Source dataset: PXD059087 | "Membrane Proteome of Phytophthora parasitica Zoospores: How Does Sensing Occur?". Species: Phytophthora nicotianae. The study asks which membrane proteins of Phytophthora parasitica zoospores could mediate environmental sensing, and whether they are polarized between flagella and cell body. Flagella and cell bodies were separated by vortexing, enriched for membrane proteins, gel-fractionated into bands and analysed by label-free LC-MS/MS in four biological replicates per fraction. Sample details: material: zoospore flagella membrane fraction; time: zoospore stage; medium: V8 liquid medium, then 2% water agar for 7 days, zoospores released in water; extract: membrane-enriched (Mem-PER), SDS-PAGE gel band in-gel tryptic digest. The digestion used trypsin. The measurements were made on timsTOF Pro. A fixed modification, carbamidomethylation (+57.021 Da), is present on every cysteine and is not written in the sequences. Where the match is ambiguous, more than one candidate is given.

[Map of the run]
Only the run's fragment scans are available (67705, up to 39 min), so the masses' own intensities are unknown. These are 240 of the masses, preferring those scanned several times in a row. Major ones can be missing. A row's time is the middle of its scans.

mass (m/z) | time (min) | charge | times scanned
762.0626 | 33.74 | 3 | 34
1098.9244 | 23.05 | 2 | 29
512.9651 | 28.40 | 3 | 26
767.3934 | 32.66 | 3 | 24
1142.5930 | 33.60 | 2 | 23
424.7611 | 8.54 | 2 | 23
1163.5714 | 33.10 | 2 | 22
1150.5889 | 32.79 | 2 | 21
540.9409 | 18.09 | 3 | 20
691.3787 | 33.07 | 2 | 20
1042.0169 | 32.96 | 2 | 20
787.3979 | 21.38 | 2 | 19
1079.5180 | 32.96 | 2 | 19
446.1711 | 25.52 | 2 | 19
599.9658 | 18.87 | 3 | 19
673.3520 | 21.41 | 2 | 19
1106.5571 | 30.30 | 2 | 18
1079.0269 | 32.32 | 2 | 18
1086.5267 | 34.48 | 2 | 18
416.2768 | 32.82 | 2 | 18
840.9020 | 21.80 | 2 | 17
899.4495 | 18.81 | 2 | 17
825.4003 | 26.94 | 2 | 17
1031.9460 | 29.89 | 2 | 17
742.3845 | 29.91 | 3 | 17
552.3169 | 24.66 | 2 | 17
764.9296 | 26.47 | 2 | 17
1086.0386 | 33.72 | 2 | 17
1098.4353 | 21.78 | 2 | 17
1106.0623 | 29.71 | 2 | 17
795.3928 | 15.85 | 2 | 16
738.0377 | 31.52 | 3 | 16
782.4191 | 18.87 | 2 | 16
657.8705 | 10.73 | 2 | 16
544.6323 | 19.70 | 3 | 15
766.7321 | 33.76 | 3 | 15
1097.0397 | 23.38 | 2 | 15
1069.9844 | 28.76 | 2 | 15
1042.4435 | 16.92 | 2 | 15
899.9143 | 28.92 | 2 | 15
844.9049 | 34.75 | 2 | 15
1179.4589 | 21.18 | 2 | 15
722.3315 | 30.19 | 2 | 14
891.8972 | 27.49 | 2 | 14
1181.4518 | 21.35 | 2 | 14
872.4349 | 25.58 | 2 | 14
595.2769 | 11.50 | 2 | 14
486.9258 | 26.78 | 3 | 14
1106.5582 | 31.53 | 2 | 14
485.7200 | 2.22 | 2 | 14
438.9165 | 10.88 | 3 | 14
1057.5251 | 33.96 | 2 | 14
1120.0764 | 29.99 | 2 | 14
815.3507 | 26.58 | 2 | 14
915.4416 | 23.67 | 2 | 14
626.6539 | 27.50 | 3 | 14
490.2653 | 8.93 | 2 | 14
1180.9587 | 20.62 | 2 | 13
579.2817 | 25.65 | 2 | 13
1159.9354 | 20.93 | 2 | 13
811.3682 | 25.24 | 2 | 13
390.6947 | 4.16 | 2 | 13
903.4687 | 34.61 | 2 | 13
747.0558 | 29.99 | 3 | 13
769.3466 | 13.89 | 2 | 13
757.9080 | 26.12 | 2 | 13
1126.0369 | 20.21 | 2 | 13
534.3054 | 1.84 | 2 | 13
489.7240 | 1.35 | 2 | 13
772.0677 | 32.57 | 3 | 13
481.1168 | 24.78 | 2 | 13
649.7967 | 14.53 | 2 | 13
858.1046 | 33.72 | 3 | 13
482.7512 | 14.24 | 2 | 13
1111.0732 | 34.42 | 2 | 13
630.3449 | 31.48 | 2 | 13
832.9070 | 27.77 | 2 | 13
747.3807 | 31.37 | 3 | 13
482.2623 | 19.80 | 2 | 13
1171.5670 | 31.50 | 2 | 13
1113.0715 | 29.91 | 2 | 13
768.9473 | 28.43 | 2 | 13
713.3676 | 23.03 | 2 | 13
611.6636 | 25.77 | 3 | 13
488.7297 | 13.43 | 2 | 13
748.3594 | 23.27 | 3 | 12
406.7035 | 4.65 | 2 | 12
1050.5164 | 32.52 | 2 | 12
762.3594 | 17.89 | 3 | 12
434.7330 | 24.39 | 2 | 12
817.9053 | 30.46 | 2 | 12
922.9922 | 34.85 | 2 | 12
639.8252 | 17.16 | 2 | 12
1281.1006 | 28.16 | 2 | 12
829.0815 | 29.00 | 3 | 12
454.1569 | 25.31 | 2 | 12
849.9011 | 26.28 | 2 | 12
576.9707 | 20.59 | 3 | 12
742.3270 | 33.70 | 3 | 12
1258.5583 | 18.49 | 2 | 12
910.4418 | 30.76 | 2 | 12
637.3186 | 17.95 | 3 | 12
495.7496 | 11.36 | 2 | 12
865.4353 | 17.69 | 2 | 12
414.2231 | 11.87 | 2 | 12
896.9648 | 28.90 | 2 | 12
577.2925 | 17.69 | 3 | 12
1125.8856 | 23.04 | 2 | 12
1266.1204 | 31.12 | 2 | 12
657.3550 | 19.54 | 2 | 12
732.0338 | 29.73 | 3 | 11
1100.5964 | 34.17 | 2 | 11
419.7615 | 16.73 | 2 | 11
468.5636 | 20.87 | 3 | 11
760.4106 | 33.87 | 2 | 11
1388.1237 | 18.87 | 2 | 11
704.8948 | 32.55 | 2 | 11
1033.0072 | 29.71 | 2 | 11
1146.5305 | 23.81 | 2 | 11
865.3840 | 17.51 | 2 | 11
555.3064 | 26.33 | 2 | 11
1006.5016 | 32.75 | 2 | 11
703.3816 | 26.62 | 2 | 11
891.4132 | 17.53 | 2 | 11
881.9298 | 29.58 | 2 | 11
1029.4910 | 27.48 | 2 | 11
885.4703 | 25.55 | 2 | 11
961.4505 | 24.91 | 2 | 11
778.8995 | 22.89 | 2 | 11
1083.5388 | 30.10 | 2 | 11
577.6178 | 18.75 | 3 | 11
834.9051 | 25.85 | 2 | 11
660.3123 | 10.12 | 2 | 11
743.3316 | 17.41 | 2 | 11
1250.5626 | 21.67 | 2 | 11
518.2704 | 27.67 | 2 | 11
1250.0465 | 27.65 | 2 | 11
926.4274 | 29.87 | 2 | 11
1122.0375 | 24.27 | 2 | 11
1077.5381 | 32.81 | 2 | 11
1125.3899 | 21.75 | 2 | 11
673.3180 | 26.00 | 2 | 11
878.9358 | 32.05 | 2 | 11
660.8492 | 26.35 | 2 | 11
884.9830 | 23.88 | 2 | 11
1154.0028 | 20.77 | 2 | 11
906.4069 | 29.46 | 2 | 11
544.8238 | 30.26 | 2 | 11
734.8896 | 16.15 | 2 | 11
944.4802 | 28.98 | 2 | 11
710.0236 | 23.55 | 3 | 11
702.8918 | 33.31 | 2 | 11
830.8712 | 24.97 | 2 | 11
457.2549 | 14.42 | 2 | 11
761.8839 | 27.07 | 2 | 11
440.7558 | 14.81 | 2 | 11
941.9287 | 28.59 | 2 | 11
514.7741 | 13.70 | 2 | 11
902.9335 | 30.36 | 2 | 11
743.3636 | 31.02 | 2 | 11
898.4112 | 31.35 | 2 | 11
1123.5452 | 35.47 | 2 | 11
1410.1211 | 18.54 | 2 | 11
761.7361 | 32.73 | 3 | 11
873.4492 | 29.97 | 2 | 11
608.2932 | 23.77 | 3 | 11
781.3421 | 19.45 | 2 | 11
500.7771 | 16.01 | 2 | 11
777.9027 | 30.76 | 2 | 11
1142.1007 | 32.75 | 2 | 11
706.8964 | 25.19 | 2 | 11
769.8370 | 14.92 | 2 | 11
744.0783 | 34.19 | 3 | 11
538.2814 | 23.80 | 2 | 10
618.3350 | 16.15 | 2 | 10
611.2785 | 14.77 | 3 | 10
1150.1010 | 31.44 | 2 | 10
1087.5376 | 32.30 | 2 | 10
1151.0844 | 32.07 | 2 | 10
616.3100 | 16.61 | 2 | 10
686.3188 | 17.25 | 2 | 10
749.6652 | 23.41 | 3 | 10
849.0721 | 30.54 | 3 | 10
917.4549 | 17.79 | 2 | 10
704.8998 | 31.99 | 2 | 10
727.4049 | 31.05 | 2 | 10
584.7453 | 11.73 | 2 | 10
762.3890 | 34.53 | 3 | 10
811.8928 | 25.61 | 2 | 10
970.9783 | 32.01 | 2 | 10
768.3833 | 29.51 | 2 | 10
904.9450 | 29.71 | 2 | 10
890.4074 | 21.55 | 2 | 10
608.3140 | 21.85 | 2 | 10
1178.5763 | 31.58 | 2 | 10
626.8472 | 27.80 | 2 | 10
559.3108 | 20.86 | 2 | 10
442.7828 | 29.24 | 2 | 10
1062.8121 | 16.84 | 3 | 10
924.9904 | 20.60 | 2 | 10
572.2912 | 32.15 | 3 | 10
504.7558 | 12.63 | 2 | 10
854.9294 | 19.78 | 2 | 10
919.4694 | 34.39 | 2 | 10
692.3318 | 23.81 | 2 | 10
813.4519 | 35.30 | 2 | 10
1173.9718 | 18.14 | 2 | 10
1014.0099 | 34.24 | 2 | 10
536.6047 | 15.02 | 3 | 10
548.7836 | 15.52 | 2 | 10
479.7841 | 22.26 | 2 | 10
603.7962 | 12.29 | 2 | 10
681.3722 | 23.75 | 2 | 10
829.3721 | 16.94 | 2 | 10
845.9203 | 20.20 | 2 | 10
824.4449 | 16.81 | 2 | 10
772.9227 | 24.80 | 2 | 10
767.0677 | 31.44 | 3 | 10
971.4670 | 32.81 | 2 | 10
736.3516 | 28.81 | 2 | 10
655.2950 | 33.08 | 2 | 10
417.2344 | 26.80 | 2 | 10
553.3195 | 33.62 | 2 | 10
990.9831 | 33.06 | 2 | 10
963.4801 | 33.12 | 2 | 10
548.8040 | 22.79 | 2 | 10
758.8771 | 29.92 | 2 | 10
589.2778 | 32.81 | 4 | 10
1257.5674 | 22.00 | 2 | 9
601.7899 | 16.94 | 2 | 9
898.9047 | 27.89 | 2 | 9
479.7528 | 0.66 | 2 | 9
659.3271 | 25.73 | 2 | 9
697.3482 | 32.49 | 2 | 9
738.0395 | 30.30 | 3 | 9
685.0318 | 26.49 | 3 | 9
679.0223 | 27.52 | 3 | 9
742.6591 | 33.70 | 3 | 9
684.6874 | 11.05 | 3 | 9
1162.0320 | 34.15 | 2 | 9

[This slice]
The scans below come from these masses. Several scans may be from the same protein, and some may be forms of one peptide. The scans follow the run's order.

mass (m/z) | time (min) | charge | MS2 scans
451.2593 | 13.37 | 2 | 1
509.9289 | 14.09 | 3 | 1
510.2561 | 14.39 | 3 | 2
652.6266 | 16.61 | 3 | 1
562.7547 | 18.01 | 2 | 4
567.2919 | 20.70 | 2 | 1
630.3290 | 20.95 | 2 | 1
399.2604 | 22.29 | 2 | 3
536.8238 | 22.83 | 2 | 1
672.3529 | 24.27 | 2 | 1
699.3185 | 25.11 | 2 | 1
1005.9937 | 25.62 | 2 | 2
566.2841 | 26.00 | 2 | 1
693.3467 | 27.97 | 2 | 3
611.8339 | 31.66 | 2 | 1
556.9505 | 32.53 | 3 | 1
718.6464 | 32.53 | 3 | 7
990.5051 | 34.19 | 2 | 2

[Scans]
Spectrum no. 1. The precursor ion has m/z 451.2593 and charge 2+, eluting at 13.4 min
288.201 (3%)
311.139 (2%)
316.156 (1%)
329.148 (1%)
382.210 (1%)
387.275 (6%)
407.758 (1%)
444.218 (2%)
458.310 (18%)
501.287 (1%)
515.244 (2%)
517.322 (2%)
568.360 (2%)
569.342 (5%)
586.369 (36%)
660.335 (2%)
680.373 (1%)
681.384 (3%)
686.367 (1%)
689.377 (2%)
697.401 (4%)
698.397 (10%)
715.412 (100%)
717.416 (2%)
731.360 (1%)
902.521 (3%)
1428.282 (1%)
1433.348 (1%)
Call: SVEQAVLR (98%)
Peak annotations:
288.201  y2
316.156  b3
329.148  internal EQA
387.275  y3
458.310  y4
515.244  b5
569.342  y5-NH3
586.369  y5
697.401  y6-H2O
698.397  y6-NH3
715.412  y6

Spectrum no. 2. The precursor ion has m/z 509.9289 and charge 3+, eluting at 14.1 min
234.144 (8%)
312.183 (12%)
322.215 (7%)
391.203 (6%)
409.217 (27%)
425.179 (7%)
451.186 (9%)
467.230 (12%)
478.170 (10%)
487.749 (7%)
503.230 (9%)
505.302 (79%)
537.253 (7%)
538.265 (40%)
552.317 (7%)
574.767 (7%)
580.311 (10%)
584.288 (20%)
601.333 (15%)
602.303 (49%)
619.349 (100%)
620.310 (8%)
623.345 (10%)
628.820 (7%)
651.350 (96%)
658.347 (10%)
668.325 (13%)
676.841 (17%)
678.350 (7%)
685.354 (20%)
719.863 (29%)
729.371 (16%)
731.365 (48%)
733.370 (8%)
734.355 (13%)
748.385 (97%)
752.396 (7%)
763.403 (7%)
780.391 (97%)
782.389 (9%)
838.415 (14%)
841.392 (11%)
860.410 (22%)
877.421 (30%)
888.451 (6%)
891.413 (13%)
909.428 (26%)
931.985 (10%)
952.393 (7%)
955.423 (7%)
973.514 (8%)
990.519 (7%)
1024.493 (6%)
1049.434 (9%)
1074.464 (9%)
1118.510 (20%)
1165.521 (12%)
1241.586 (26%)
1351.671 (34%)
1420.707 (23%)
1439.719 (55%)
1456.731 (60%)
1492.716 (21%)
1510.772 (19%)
Call: ASIHELEENGTISK (99%)
Peak annotations:
234.144  y2
391.203  b4-H2O
409.217  b4
467.230  internal SIHE
503.230  b9-H2O++
505.302  y5
538.265  b5
601.333  y6-H2O
602.303  y6-NH3
619.349  y6
628.820  y11++
651.350  b6
676.841  y12-NH3++
685.354  y12++
719.863  y13-H2O++
731.365  y7-NH3
748.385  y7
752.396  a7
780.391  b7
860.410  y8-NH3
877.421  y8
891.413  b8-H2O
909.428  b8
990.519  y9
1351.671  y12-H2O
1439.719  y13-NH3
1456.731  y13

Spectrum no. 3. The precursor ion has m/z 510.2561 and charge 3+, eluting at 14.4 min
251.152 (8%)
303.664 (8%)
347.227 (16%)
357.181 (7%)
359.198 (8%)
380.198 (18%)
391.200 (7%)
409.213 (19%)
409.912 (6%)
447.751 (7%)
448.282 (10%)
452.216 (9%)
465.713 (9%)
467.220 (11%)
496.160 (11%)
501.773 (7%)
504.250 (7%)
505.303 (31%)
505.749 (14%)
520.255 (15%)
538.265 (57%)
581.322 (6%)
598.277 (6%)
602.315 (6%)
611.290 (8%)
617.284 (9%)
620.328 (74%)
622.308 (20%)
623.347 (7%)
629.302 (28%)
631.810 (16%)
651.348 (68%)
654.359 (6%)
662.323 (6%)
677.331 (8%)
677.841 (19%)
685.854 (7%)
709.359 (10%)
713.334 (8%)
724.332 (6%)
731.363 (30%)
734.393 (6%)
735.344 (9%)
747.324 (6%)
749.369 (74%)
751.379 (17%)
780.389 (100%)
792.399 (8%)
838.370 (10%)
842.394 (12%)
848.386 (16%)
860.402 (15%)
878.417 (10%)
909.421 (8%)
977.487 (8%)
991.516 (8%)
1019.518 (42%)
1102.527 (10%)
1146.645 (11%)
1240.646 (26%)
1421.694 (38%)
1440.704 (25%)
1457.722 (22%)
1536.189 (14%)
Against scan 2, the neutral mass is about 0.98 Da heavier. The peaks in common include scan 2's b4, b5, b6, b7, b8 and y5. Moved by the same mass, divided by the ion's charge: scan 2's y6 to 620.328, y7 to 749.369, y8 to 878.417, y11++ to 629.302, y12++ to 685.854.
Call: ASIHELEEN(deam)GTISK (99%)
Peak annotations:
251.152  internal IH
347.227  y3
409.213  b4
448.282  y4
504.250  prec-H2O+++
505.303  y5
520.255  b5-H2O
538.265  b5
602.315  y6-H2O
620.328  y6
629.302  y11++
651.348  b6
677.331  y12-NH3++
685.854  y12++
731.363  y7-H2O
749.369  y7
780.389  b7
860.402  y8-H2O
878.417  y8
909.421  b8
1102.527  y10-H2O
1440.704  y13-NH3
1457.722  y13

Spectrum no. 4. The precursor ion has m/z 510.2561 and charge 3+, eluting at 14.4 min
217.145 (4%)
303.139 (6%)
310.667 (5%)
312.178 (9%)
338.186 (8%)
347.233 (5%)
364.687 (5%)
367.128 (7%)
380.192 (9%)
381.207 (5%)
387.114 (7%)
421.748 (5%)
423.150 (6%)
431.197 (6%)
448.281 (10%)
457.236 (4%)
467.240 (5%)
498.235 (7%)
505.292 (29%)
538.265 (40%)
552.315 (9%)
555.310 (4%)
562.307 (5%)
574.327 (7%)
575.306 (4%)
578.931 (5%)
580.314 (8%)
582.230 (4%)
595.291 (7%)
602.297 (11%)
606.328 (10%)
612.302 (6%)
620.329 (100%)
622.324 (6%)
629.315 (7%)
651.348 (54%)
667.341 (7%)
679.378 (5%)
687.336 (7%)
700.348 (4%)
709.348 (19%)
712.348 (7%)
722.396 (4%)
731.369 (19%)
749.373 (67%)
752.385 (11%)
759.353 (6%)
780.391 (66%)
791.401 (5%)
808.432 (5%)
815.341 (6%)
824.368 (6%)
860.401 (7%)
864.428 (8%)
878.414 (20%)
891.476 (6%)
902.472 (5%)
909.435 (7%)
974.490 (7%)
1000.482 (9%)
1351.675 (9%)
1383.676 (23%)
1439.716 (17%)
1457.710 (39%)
Same precursor as scan 3 and at about the same time. The peaks in common include scan 3's b7, b8, y3, y4, y6, y7, y8 and y13.
Call: ASIHELEEN(deam)GTISK (99%)
Peak annotations:
310.667  y6++
338.186  internal SIH
347.233  y3
380.192  internal IHE
431.197  y8-NH3++
448.281  y4
538.265  b5
620.329  y6
651.348  b6
731.369  y7-H2O
749.373  y7
780.391  b7
860.401  y8-H2O
878.414  y8
909.435  b8
1439.716  y13-H2O
1457.710  y13

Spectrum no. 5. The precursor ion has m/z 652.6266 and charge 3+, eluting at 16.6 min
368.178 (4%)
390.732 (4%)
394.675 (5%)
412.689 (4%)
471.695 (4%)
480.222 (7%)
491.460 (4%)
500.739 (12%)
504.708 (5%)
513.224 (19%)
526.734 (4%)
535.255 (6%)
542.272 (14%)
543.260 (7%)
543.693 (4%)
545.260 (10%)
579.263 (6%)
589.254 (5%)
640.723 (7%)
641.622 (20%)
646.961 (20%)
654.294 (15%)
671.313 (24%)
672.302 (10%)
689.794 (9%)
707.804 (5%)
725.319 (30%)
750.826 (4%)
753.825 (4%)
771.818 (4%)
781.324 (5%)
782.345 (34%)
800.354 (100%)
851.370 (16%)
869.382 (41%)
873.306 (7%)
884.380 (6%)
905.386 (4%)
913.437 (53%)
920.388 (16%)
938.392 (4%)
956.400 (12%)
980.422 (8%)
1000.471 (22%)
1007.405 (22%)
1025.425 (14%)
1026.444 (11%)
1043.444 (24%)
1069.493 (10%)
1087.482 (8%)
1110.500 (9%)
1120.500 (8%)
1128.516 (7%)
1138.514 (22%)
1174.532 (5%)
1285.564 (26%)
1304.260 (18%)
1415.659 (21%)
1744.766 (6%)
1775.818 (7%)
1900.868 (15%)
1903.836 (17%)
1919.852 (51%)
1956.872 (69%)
Call: VNHESSAGSSSLEEYMTK (99%)
Peak annotations:
480.222  b4
500.739  y8++
513.224  b11-H2O++
535.255  y9-H2O++
542.272  y4
579.263  y10-NH3++
646.961  prec-NH3+++
654.294  b6
671.313  y5
707.804  b14++
725.319  b7
782.345  b8
800.354  y6
851.370  b9-H2O
869.382  b9
905.386  b17++
913.437  y7
920.388  y17-NH3++
938.392  b10-H2O
956.400  b10
1000.471  y8
1025.425  b11-H2O
1043.444  b11
1069.493  y9-H2O
1087.482  y9
1138.514  b12-H2O
1174.532  y10
1285.564  b13

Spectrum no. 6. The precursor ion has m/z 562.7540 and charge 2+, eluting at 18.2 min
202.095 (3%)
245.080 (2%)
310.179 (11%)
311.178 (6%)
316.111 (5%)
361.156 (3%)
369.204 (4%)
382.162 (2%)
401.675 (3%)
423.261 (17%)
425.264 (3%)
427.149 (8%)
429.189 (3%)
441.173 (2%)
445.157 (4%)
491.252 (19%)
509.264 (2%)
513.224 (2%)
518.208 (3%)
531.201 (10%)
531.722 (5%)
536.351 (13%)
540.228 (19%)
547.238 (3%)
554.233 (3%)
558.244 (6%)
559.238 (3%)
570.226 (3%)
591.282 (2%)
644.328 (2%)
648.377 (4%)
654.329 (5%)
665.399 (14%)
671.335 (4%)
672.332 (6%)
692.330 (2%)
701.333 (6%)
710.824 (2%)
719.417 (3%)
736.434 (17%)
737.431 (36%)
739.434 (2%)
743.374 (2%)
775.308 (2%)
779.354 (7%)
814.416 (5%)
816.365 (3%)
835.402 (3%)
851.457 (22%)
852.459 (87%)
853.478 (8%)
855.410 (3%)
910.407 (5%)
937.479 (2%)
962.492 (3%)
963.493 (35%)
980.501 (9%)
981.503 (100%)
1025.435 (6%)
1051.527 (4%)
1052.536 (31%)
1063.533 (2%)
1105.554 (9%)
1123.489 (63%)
Call: VDMSTEEWK (90%)
Peak annotations:
513.224  y8++
591.282  y4
692.330  y5
910.407  y7
1025.435  y8
Likely co-fragmented peptide: AAEDAELIYK, 2+, precursor 561.79. Ions: y2 310.179, y3 423.261, y4 536.351, y6 736.434, y7 851.457, y8 980.501

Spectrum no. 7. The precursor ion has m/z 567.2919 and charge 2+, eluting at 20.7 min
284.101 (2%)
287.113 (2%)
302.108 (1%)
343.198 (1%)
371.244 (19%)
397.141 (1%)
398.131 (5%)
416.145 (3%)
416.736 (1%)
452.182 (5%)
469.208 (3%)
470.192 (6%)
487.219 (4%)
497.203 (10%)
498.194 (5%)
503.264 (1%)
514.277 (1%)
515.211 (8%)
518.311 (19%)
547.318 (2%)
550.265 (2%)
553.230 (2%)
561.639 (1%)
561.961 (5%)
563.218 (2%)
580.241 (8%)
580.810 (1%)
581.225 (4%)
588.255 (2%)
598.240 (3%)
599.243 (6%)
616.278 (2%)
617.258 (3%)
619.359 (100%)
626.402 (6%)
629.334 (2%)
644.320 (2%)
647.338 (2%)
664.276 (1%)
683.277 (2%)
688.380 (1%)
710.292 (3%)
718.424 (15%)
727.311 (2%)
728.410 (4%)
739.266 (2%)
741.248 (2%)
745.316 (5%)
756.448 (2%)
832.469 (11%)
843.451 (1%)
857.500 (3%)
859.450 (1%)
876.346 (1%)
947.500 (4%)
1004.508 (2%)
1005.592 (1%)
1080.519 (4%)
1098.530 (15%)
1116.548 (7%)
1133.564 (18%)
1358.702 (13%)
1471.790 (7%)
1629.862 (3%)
Call: EGDNVTFPVR (90%)
Peak annotations:
371.244  y3
398.131  b4-H2O
416.145  b4
416.736  y7++
487.219  a5
497.203  b5-H2O
515.211  b5
518.311  y4
598.240  b6-H2O
619.359  y5
718.424  y6
745.316  b7-H2O
832.469  y7
947.500  y8
1004.508  y9
1133.564  prec

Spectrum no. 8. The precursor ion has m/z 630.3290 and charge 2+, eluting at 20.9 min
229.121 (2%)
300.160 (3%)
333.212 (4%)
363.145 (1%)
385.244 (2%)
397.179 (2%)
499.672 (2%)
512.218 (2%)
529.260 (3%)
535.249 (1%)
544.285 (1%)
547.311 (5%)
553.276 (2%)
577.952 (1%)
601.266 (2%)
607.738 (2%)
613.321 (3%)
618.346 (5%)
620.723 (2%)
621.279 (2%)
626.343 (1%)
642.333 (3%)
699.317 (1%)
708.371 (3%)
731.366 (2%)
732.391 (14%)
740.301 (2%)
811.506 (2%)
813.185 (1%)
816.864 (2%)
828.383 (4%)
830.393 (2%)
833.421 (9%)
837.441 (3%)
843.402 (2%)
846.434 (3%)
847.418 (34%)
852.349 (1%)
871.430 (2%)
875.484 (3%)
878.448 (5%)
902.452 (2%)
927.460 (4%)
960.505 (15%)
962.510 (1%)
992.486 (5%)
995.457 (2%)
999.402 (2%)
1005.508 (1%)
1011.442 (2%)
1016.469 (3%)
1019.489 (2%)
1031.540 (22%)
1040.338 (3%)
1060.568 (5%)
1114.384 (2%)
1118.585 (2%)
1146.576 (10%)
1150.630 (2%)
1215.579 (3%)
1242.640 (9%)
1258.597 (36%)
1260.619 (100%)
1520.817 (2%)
Call: IDALDNADVVSK (99%)
Peak annotations:
229.121  b2
300.160  b3
333.212  y3
547.311  y5
618.346  y6
732.391  y7
828.383  b8
830.393  y8-NH3
847.418  y8
927.460  b9
960.505  y9
1031.540  y10
1146.576  y11
Likely co-fragmented peptide: HENPFDMQIK, 2+, precursor 629.80. Ions: b6 740.301, y7 878.448, y8 992.486, b8 999.402

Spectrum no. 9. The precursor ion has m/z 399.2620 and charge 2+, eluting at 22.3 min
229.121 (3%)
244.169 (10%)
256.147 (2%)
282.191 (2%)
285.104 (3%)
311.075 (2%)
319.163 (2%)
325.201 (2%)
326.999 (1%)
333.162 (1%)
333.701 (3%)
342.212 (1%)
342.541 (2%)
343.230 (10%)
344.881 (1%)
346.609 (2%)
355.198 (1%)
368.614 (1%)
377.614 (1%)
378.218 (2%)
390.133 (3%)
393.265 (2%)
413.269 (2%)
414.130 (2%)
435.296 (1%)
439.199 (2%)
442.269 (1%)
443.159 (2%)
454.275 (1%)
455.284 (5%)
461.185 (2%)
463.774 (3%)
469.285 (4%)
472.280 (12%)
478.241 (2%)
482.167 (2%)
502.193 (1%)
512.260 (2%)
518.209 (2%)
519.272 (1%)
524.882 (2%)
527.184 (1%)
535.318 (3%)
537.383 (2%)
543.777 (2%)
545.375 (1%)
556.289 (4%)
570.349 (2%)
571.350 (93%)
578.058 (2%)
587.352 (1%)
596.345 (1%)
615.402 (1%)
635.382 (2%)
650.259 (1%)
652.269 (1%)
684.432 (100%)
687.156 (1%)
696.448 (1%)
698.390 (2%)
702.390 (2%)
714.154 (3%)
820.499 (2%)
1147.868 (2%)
Call: LLVEVPK (99%)
Peak annotations:
229.121  internal VE
244.169  y2
343.230  y3
454.275  y4-H2O
455.284  b4
472.280  y4
571.350  y5
684.432  y6

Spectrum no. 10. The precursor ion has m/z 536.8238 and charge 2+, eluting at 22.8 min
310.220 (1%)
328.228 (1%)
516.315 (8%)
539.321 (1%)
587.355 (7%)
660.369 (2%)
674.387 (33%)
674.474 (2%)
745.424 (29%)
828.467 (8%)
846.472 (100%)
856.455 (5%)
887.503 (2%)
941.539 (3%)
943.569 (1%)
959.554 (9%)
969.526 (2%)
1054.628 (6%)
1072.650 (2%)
Call: LITASAIVER (99%)
Peak annotations:
328.228  b3
516.315  y4
539.321  b6-H2O
587.355  y5
674.387  y6
745.424  y7
828.467  y8-H2O
846.472  y8
941.539  y9-H2O
959.554  y9

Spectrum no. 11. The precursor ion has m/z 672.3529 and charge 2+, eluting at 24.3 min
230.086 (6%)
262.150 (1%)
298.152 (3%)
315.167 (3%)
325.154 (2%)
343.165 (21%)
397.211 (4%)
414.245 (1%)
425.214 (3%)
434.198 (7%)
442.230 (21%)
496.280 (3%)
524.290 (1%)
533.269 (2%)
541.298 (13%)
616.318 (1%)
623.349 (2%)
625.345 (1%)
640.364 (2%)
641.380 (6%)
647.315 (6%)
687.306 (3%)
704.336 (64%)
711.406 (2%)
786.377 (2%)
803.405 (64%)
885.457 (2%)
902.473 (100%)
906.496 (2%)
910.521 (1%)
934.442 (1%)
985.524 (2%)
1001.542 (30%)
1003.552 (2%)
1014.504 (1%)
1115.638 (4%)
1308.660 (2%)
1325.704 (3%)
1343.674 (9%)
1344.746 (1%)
Call: DNLVVVGNVGDSR (99%)
Peak annotations:
262.150  y2
315.167  a3
325.154  b3-H2O
343.165  b3
434.198  y4
442.230  b4
533.269  y5
541.298  b5
623.349  b6-NH3
640.364  b6
647.315  y6
687.306  y7-NH3
704.336  y7
786.377  y8-NH3
803.405  y8
885.457  y9-NH3
902.473  y9
1001.542  y10

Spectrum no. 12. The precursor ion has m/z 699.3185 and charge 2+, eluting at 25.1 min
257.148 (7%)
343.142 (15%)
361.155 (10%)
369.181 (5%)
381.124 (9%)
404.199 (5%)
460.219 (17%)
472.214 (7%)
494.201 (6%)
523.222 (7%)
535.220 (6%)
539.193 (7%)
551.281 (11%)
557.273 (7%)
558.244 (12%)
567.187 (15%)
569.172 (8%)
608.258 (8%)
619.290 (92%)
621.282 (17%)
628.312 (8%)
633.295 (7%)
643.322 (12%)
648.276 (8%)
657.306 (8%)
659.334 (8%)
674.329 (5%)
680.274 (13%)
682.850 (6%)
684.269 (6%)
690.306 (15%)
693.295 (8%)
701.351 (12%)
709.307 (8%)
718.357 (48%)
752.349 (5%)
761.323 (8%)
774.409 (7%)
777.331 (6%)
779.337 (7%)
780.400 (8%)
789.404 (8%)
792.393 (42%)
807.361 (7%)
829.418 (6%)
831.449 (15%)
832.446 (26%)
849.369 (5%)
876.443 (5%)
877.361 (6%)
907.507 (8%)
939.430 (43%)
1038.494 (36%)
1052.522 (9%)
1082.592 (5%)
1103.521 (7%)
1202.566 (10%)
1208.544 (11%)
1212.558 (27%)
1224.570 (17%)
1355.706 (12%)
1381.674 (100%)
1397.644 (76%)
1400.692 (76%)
Call: ADCGYLVPDTMR (65%); other (35%)
Peak annotations:
381.124  internal CGY
539.193  a5
567.187  b5
619.290  y5
680.274  b6
690.306  prec-H2O++
718.357  y6
761.323  b7-H2O
779.337  b7
831.449  y7

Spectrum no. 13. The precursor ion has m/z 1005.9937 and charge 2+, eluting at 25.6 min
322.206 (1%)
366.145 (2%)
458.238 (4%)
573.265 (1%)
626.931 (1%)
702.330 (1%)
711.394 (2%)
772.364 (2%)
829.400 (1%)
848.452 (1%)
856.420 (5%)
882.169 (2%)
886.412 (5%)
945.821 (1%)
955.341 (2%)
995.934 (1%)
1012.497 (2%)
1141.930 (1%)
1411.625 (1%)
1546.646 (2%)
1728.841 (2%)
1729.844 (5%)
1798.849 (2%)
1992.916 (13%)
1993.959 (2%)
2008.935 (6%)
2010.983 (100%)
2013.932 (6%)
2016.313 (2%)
Call: LVAALDQGEDINAQDPEGR (90%)
Peak annotations:
458.238  y4
573.265  y5
772.364  y7
886.412  y8
1012.497  b10
1411.625  y13-NH3
1798.849  y17
2010.983  prec

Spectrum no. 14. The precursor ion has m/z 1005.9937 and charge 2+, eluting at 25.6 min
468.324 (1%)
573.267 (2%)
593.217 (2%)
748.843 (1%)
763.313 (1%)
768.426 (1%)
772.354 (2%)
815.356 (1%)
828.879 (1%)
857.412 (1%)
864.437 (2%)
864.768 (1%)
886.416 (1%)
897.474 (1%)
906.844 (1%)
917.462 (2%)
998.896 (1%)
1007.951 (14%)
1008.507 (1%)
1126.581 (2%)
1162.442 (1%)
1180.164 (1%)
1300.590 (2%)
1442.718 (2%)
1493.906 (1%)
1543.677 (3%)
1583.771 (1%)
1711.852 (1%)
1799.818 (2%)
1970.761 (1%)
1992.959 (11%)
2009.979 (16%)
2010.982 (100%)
Same precursor as scan 13 and at about the same time. Shared peaks include that scan's y5, y7 and y8.
Call: LVAALDQGEDINAQDPEGR (90%)
Peak annotations:
468.324  b5
573.267  y5
768.426  b8
772.354  y7
828.879  y15++
886.416  y8
897.474  b9
1300.590  y12
1543.677  y14
2010.982  prec

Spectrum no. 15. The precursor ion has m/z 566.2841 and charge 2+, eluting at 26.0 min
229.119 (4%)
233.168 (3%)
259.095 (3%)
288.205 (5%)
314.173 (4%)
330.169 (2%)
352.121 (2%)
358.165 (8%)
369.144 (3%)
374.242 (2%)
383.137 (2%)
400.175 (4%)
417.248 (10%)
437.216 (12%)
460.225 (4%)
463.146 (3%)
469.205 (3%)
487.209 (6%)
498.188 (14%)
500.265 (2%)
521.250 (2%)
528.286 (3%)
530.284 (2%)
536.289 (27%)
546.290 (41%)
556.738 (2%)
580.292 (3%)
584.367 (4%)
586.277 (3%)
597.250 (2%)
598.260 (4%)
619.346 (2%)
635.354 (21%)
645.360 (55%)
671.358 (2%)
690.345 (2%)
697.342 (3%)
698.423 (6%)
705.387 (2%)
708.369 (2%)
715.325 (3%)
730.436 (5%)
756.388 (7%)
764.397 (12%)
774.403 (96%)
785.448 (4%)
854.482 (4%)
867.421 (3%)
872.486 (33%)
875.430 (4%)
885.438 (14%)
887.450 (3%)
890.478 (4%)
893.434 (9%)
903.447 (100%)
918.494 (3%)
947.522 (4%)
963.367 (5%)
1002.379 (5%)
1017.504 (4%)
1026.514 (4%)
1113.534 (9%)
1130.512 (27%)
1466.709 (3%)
Call: DLEEVEELR (99%)
Peak annotations:
229.119  b2
259.095  internal EE
288.205  y2
314.173  y5-H2O++
330.169  a3
358.165  b3
417.248  y3
487.209  b4
500.265  y8-NH3++
528.286  y4-H2O
546.290  y4
586.277  b5
645.360  y5
715.325  b6
756.388  y6-H2O
774.403  y6
885.438  y7-H2O
903.447  y7

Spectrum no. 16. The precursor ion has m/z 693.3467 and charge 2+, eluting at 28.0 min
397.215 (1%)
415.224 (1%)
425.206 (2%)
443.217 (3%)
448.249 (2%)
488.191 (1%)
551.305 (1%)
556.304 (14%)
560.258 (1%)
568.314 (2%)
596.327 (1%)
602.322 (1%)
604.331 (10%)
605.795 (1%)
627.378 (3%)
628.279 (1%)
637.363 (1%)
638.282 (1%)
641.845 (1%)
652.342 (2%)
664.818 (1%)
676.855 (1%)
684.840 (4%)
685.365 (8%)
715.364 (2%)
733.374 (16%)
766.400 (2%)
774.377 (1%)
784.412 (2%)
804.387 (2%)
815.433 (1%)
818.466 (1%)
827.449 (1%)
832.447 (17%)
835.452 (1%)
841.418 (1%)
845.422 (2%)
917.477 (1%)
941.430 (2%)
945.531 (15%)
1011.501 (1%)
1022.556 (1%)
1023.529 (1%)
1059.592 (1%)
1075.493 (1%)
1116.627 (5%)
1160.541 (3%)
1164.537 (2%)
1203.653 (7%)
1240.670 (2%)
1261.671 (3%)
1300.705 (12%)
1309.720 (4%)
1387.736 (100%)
Call: unidentified

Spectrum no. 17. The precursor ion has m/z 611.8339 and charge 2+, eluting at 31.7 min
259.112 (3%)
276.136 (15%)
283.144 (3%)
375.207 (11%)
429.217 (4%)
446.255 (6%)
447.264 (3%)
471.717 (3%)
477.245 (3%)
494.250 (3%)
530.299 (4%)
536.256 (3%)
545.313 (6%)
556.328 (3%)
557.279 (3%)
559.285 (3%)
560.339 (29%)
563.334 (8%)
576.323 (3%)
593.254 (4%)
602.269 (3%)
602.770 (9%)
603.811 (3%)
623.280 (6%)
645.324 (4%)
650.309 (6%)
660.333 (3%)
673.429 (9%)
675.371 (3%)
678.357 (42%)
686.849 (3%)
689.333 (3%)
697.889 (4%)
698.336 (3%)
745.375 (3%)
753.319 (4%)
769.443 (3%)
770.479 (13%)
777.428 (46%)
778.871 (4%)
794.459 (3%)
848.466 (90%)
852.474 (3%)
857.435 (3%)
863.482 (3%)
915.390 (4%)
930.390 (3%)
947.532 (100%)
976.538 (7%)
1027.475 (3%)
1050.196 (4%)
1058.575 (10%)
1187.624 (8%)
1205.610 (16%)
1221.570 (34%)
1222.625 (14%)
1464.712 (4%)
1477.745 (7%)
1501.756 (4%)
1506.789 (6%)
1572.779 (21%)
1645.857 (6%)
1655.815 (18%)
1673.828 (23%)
Call: FQVAVDFVAAR (99%)
Peak annotations:
259.112  b2-NH3
276.136  b2
375.207  b3
429.217  b4-NH3
545.313  b5
563.334  y5
660.333  b6
678.357  y6
777.428  y7
848.466  y8
947.532  y9
1058.575  y10-NH3
Likely co-fragmented peptide: VPHELVFLANHDEATPIGLVGSK, 4+, precursor 611.58. Ions: y6 560.339, y7 673.429, y8 770.479, b13 1501.756, b14 1572.779, b15 1673.828

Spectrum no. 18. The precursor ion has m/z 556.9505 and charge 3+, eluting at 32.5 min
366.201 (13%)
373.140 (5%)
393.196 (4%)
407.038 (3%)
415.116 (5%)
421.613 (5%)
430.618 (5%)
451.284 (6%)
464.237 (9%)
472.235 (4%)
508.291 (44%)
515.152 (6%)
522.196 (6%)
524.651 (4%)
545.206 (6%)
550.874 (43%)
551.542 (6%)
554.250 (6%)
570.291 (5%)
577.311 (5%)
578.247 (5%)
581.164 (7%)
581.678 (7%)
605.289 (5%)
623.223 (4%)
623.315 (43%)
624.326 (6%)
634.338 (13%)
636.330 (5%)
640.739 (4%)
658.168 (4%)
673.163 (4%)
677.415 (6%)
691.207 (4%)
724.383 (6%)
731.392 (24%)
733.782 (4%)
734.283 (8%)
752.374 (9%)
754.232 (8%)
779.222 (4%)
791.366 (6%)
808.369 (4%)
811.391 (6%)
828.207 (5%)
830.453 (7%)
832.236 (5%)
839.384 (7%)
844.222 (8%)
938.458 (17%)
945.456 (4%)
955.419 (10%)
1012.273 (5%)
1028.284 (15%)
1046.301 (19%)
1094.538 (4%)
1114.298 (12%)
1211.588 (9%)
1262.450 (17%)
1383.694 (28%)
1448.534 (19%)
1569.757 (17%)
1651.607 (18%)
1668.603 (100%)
Call: VWLGHMDVPGLAMSR (99%)
Peak annotations:
366.201  y7++
393.196  y3
464.237  y4
577.311  y5
634.338  y6
731.392  y7
811.391  a7
830.453  y8
839.384  b7
938.458  b8
1383.694  y13
1569.757  y14

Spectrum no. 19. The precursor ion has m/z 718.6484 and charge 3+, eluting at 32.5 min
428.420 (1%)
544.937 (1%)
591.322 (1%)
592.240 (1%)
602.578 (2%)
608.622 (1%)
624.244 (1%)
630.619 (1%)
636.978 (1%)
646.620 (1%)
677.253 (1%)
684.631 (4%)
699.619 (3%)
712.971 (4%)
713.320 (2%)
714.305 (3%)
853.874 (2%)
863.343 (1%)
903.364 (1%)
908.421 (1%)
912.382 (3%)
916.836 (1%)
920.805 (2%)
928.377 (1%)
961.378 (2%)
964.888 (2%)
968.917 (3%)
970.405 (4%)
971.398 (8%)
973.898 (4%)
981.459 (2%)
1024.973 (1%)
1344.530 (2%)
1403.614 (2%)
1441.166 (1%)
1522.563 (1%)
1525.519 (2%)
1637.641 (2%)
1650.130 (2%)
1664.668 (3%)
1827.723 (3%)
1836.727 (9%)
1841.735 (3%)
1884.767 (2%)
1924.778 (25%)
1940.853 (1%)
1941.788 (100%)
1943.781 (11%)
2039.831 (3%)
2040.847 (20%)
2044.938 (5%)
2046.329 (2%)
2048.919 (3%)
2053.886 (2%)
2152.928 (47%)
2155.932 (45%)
Call: none found

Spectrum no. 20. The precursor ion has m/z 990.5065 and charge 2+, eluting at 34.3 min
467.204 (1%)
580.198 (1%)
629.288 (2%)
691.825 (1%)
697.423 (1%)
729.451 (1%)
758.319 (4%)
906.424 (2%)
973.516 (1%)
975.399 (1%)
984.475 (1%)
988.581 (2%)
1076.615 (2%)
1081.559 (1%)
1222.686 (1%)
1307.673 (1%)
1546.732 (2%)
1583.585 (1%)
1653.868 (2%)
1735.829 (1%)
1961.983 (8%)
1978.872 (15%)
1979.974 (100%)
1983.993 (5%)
Call: DPSIDTEFSGTTAVVSVVR (60%); other (40%)
Peak annotations:
629.288  b6
729.451  y7
758.319  b7
988.581  y10
1222.686  y12

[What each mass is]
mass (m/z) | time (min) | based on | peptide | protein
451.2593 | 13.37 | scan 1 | SVEQAVLR | Phosphatase 2C and cyclic nucleotide-binding/kinase domain-containing protein (W2JJL2)
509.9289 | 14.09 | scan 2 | ASIHELEENGTISK | 40S ribosomal protein S25 (W2G1X6)
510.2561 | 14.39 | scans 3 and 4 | ASIHELEEN(deam)GTISK | 40S ribosomal protein S25 (W2G1X6)
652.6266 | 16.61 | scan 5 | VNHESSAGSSSLEEYMTK | ACB domain-containing protein (W2NRI6)
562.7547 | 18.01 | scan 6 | VDMSTEEWK | ACB domain-containing protein (W2NRI6)
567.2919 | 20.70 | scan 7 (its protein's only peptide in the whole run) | EGDNVTFPVR | peptidylprolyl isomerase (A0A0W8CWA2) (rests on one peptide)
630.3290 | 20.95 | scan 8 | IDALDNADVVSK | EGF-like domain-containing protein (W2K0E5)
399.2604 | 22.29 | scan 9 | LLVEVPK | 40S ribosomal protein S25 (W2G1X6)
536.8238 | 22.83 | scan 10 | LITASAIVER | 40S ribosomal protein S25 (W2G1X6)
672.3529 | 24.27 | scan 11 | DNLVVVGNVGDSR | Phosphatase 2C and cyclic nucleotide-binding/kinase domain-containing protein (W2JJL2)
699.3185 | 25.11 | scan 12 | ADCGYLVPDTMR (uncertain) | EGF-like domain-containing protein (W2K0E5), if the peptide is right
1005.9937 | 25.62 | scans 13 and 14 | LVAALDQGEDINAQDPEGR | ACB domain-containing protein (W2NRI6)
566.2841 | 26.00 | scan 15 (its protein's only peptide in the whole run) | DLEEVEELR | Uncharacterized protein (W2NVW3) (rests on one peptide)
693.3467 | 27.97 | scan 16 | unknown | -
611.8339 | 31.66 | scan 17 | FQVAVDFVAAR | ACB domain-containing protein (W2NRI6)
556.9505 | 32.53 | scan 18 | VWLGHMDVPGLAMSR | Phosphatase 2C and cyclic nucleotide-binding/kinase domain-containing protein (W2JJL2)
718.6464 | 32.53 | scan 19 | unknown | -
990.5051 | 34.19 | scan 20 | DPSIDTEFSGTTAVVSVVR (uncertain) | Phosphatase 2C and cyclic nucleotide-binding/kinase domain-containing protein (W2JJL2), if the peptide is right

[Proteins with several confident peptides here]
- Scans 1, 11 and 18: 3 peptides of Phosphatase 2C and cyclic nucleotide-binding/kinase domain-containing protein (AM587_10002790, W2JJL2). These scans cover residues 182-189, 209-221 and 280-294 of its 395 residues. Scan 20 may belong here too.
- Scans 2, 3, 4, 9 and 10: 3 peptides of 40S ribosomal protein S25 (AM587_10013375, W2G1X6). These scans cover residues 52-58, 61-70 and 80-93 of its 111 residues.
- Scans 5, 6, 13, 14 and 17: 4 peptides of ACB domain-containing protein (L914_04885, W2NRI6). These scans cover residues 36-53, 63-73, 184-192 and 209-227 of its 317 residues.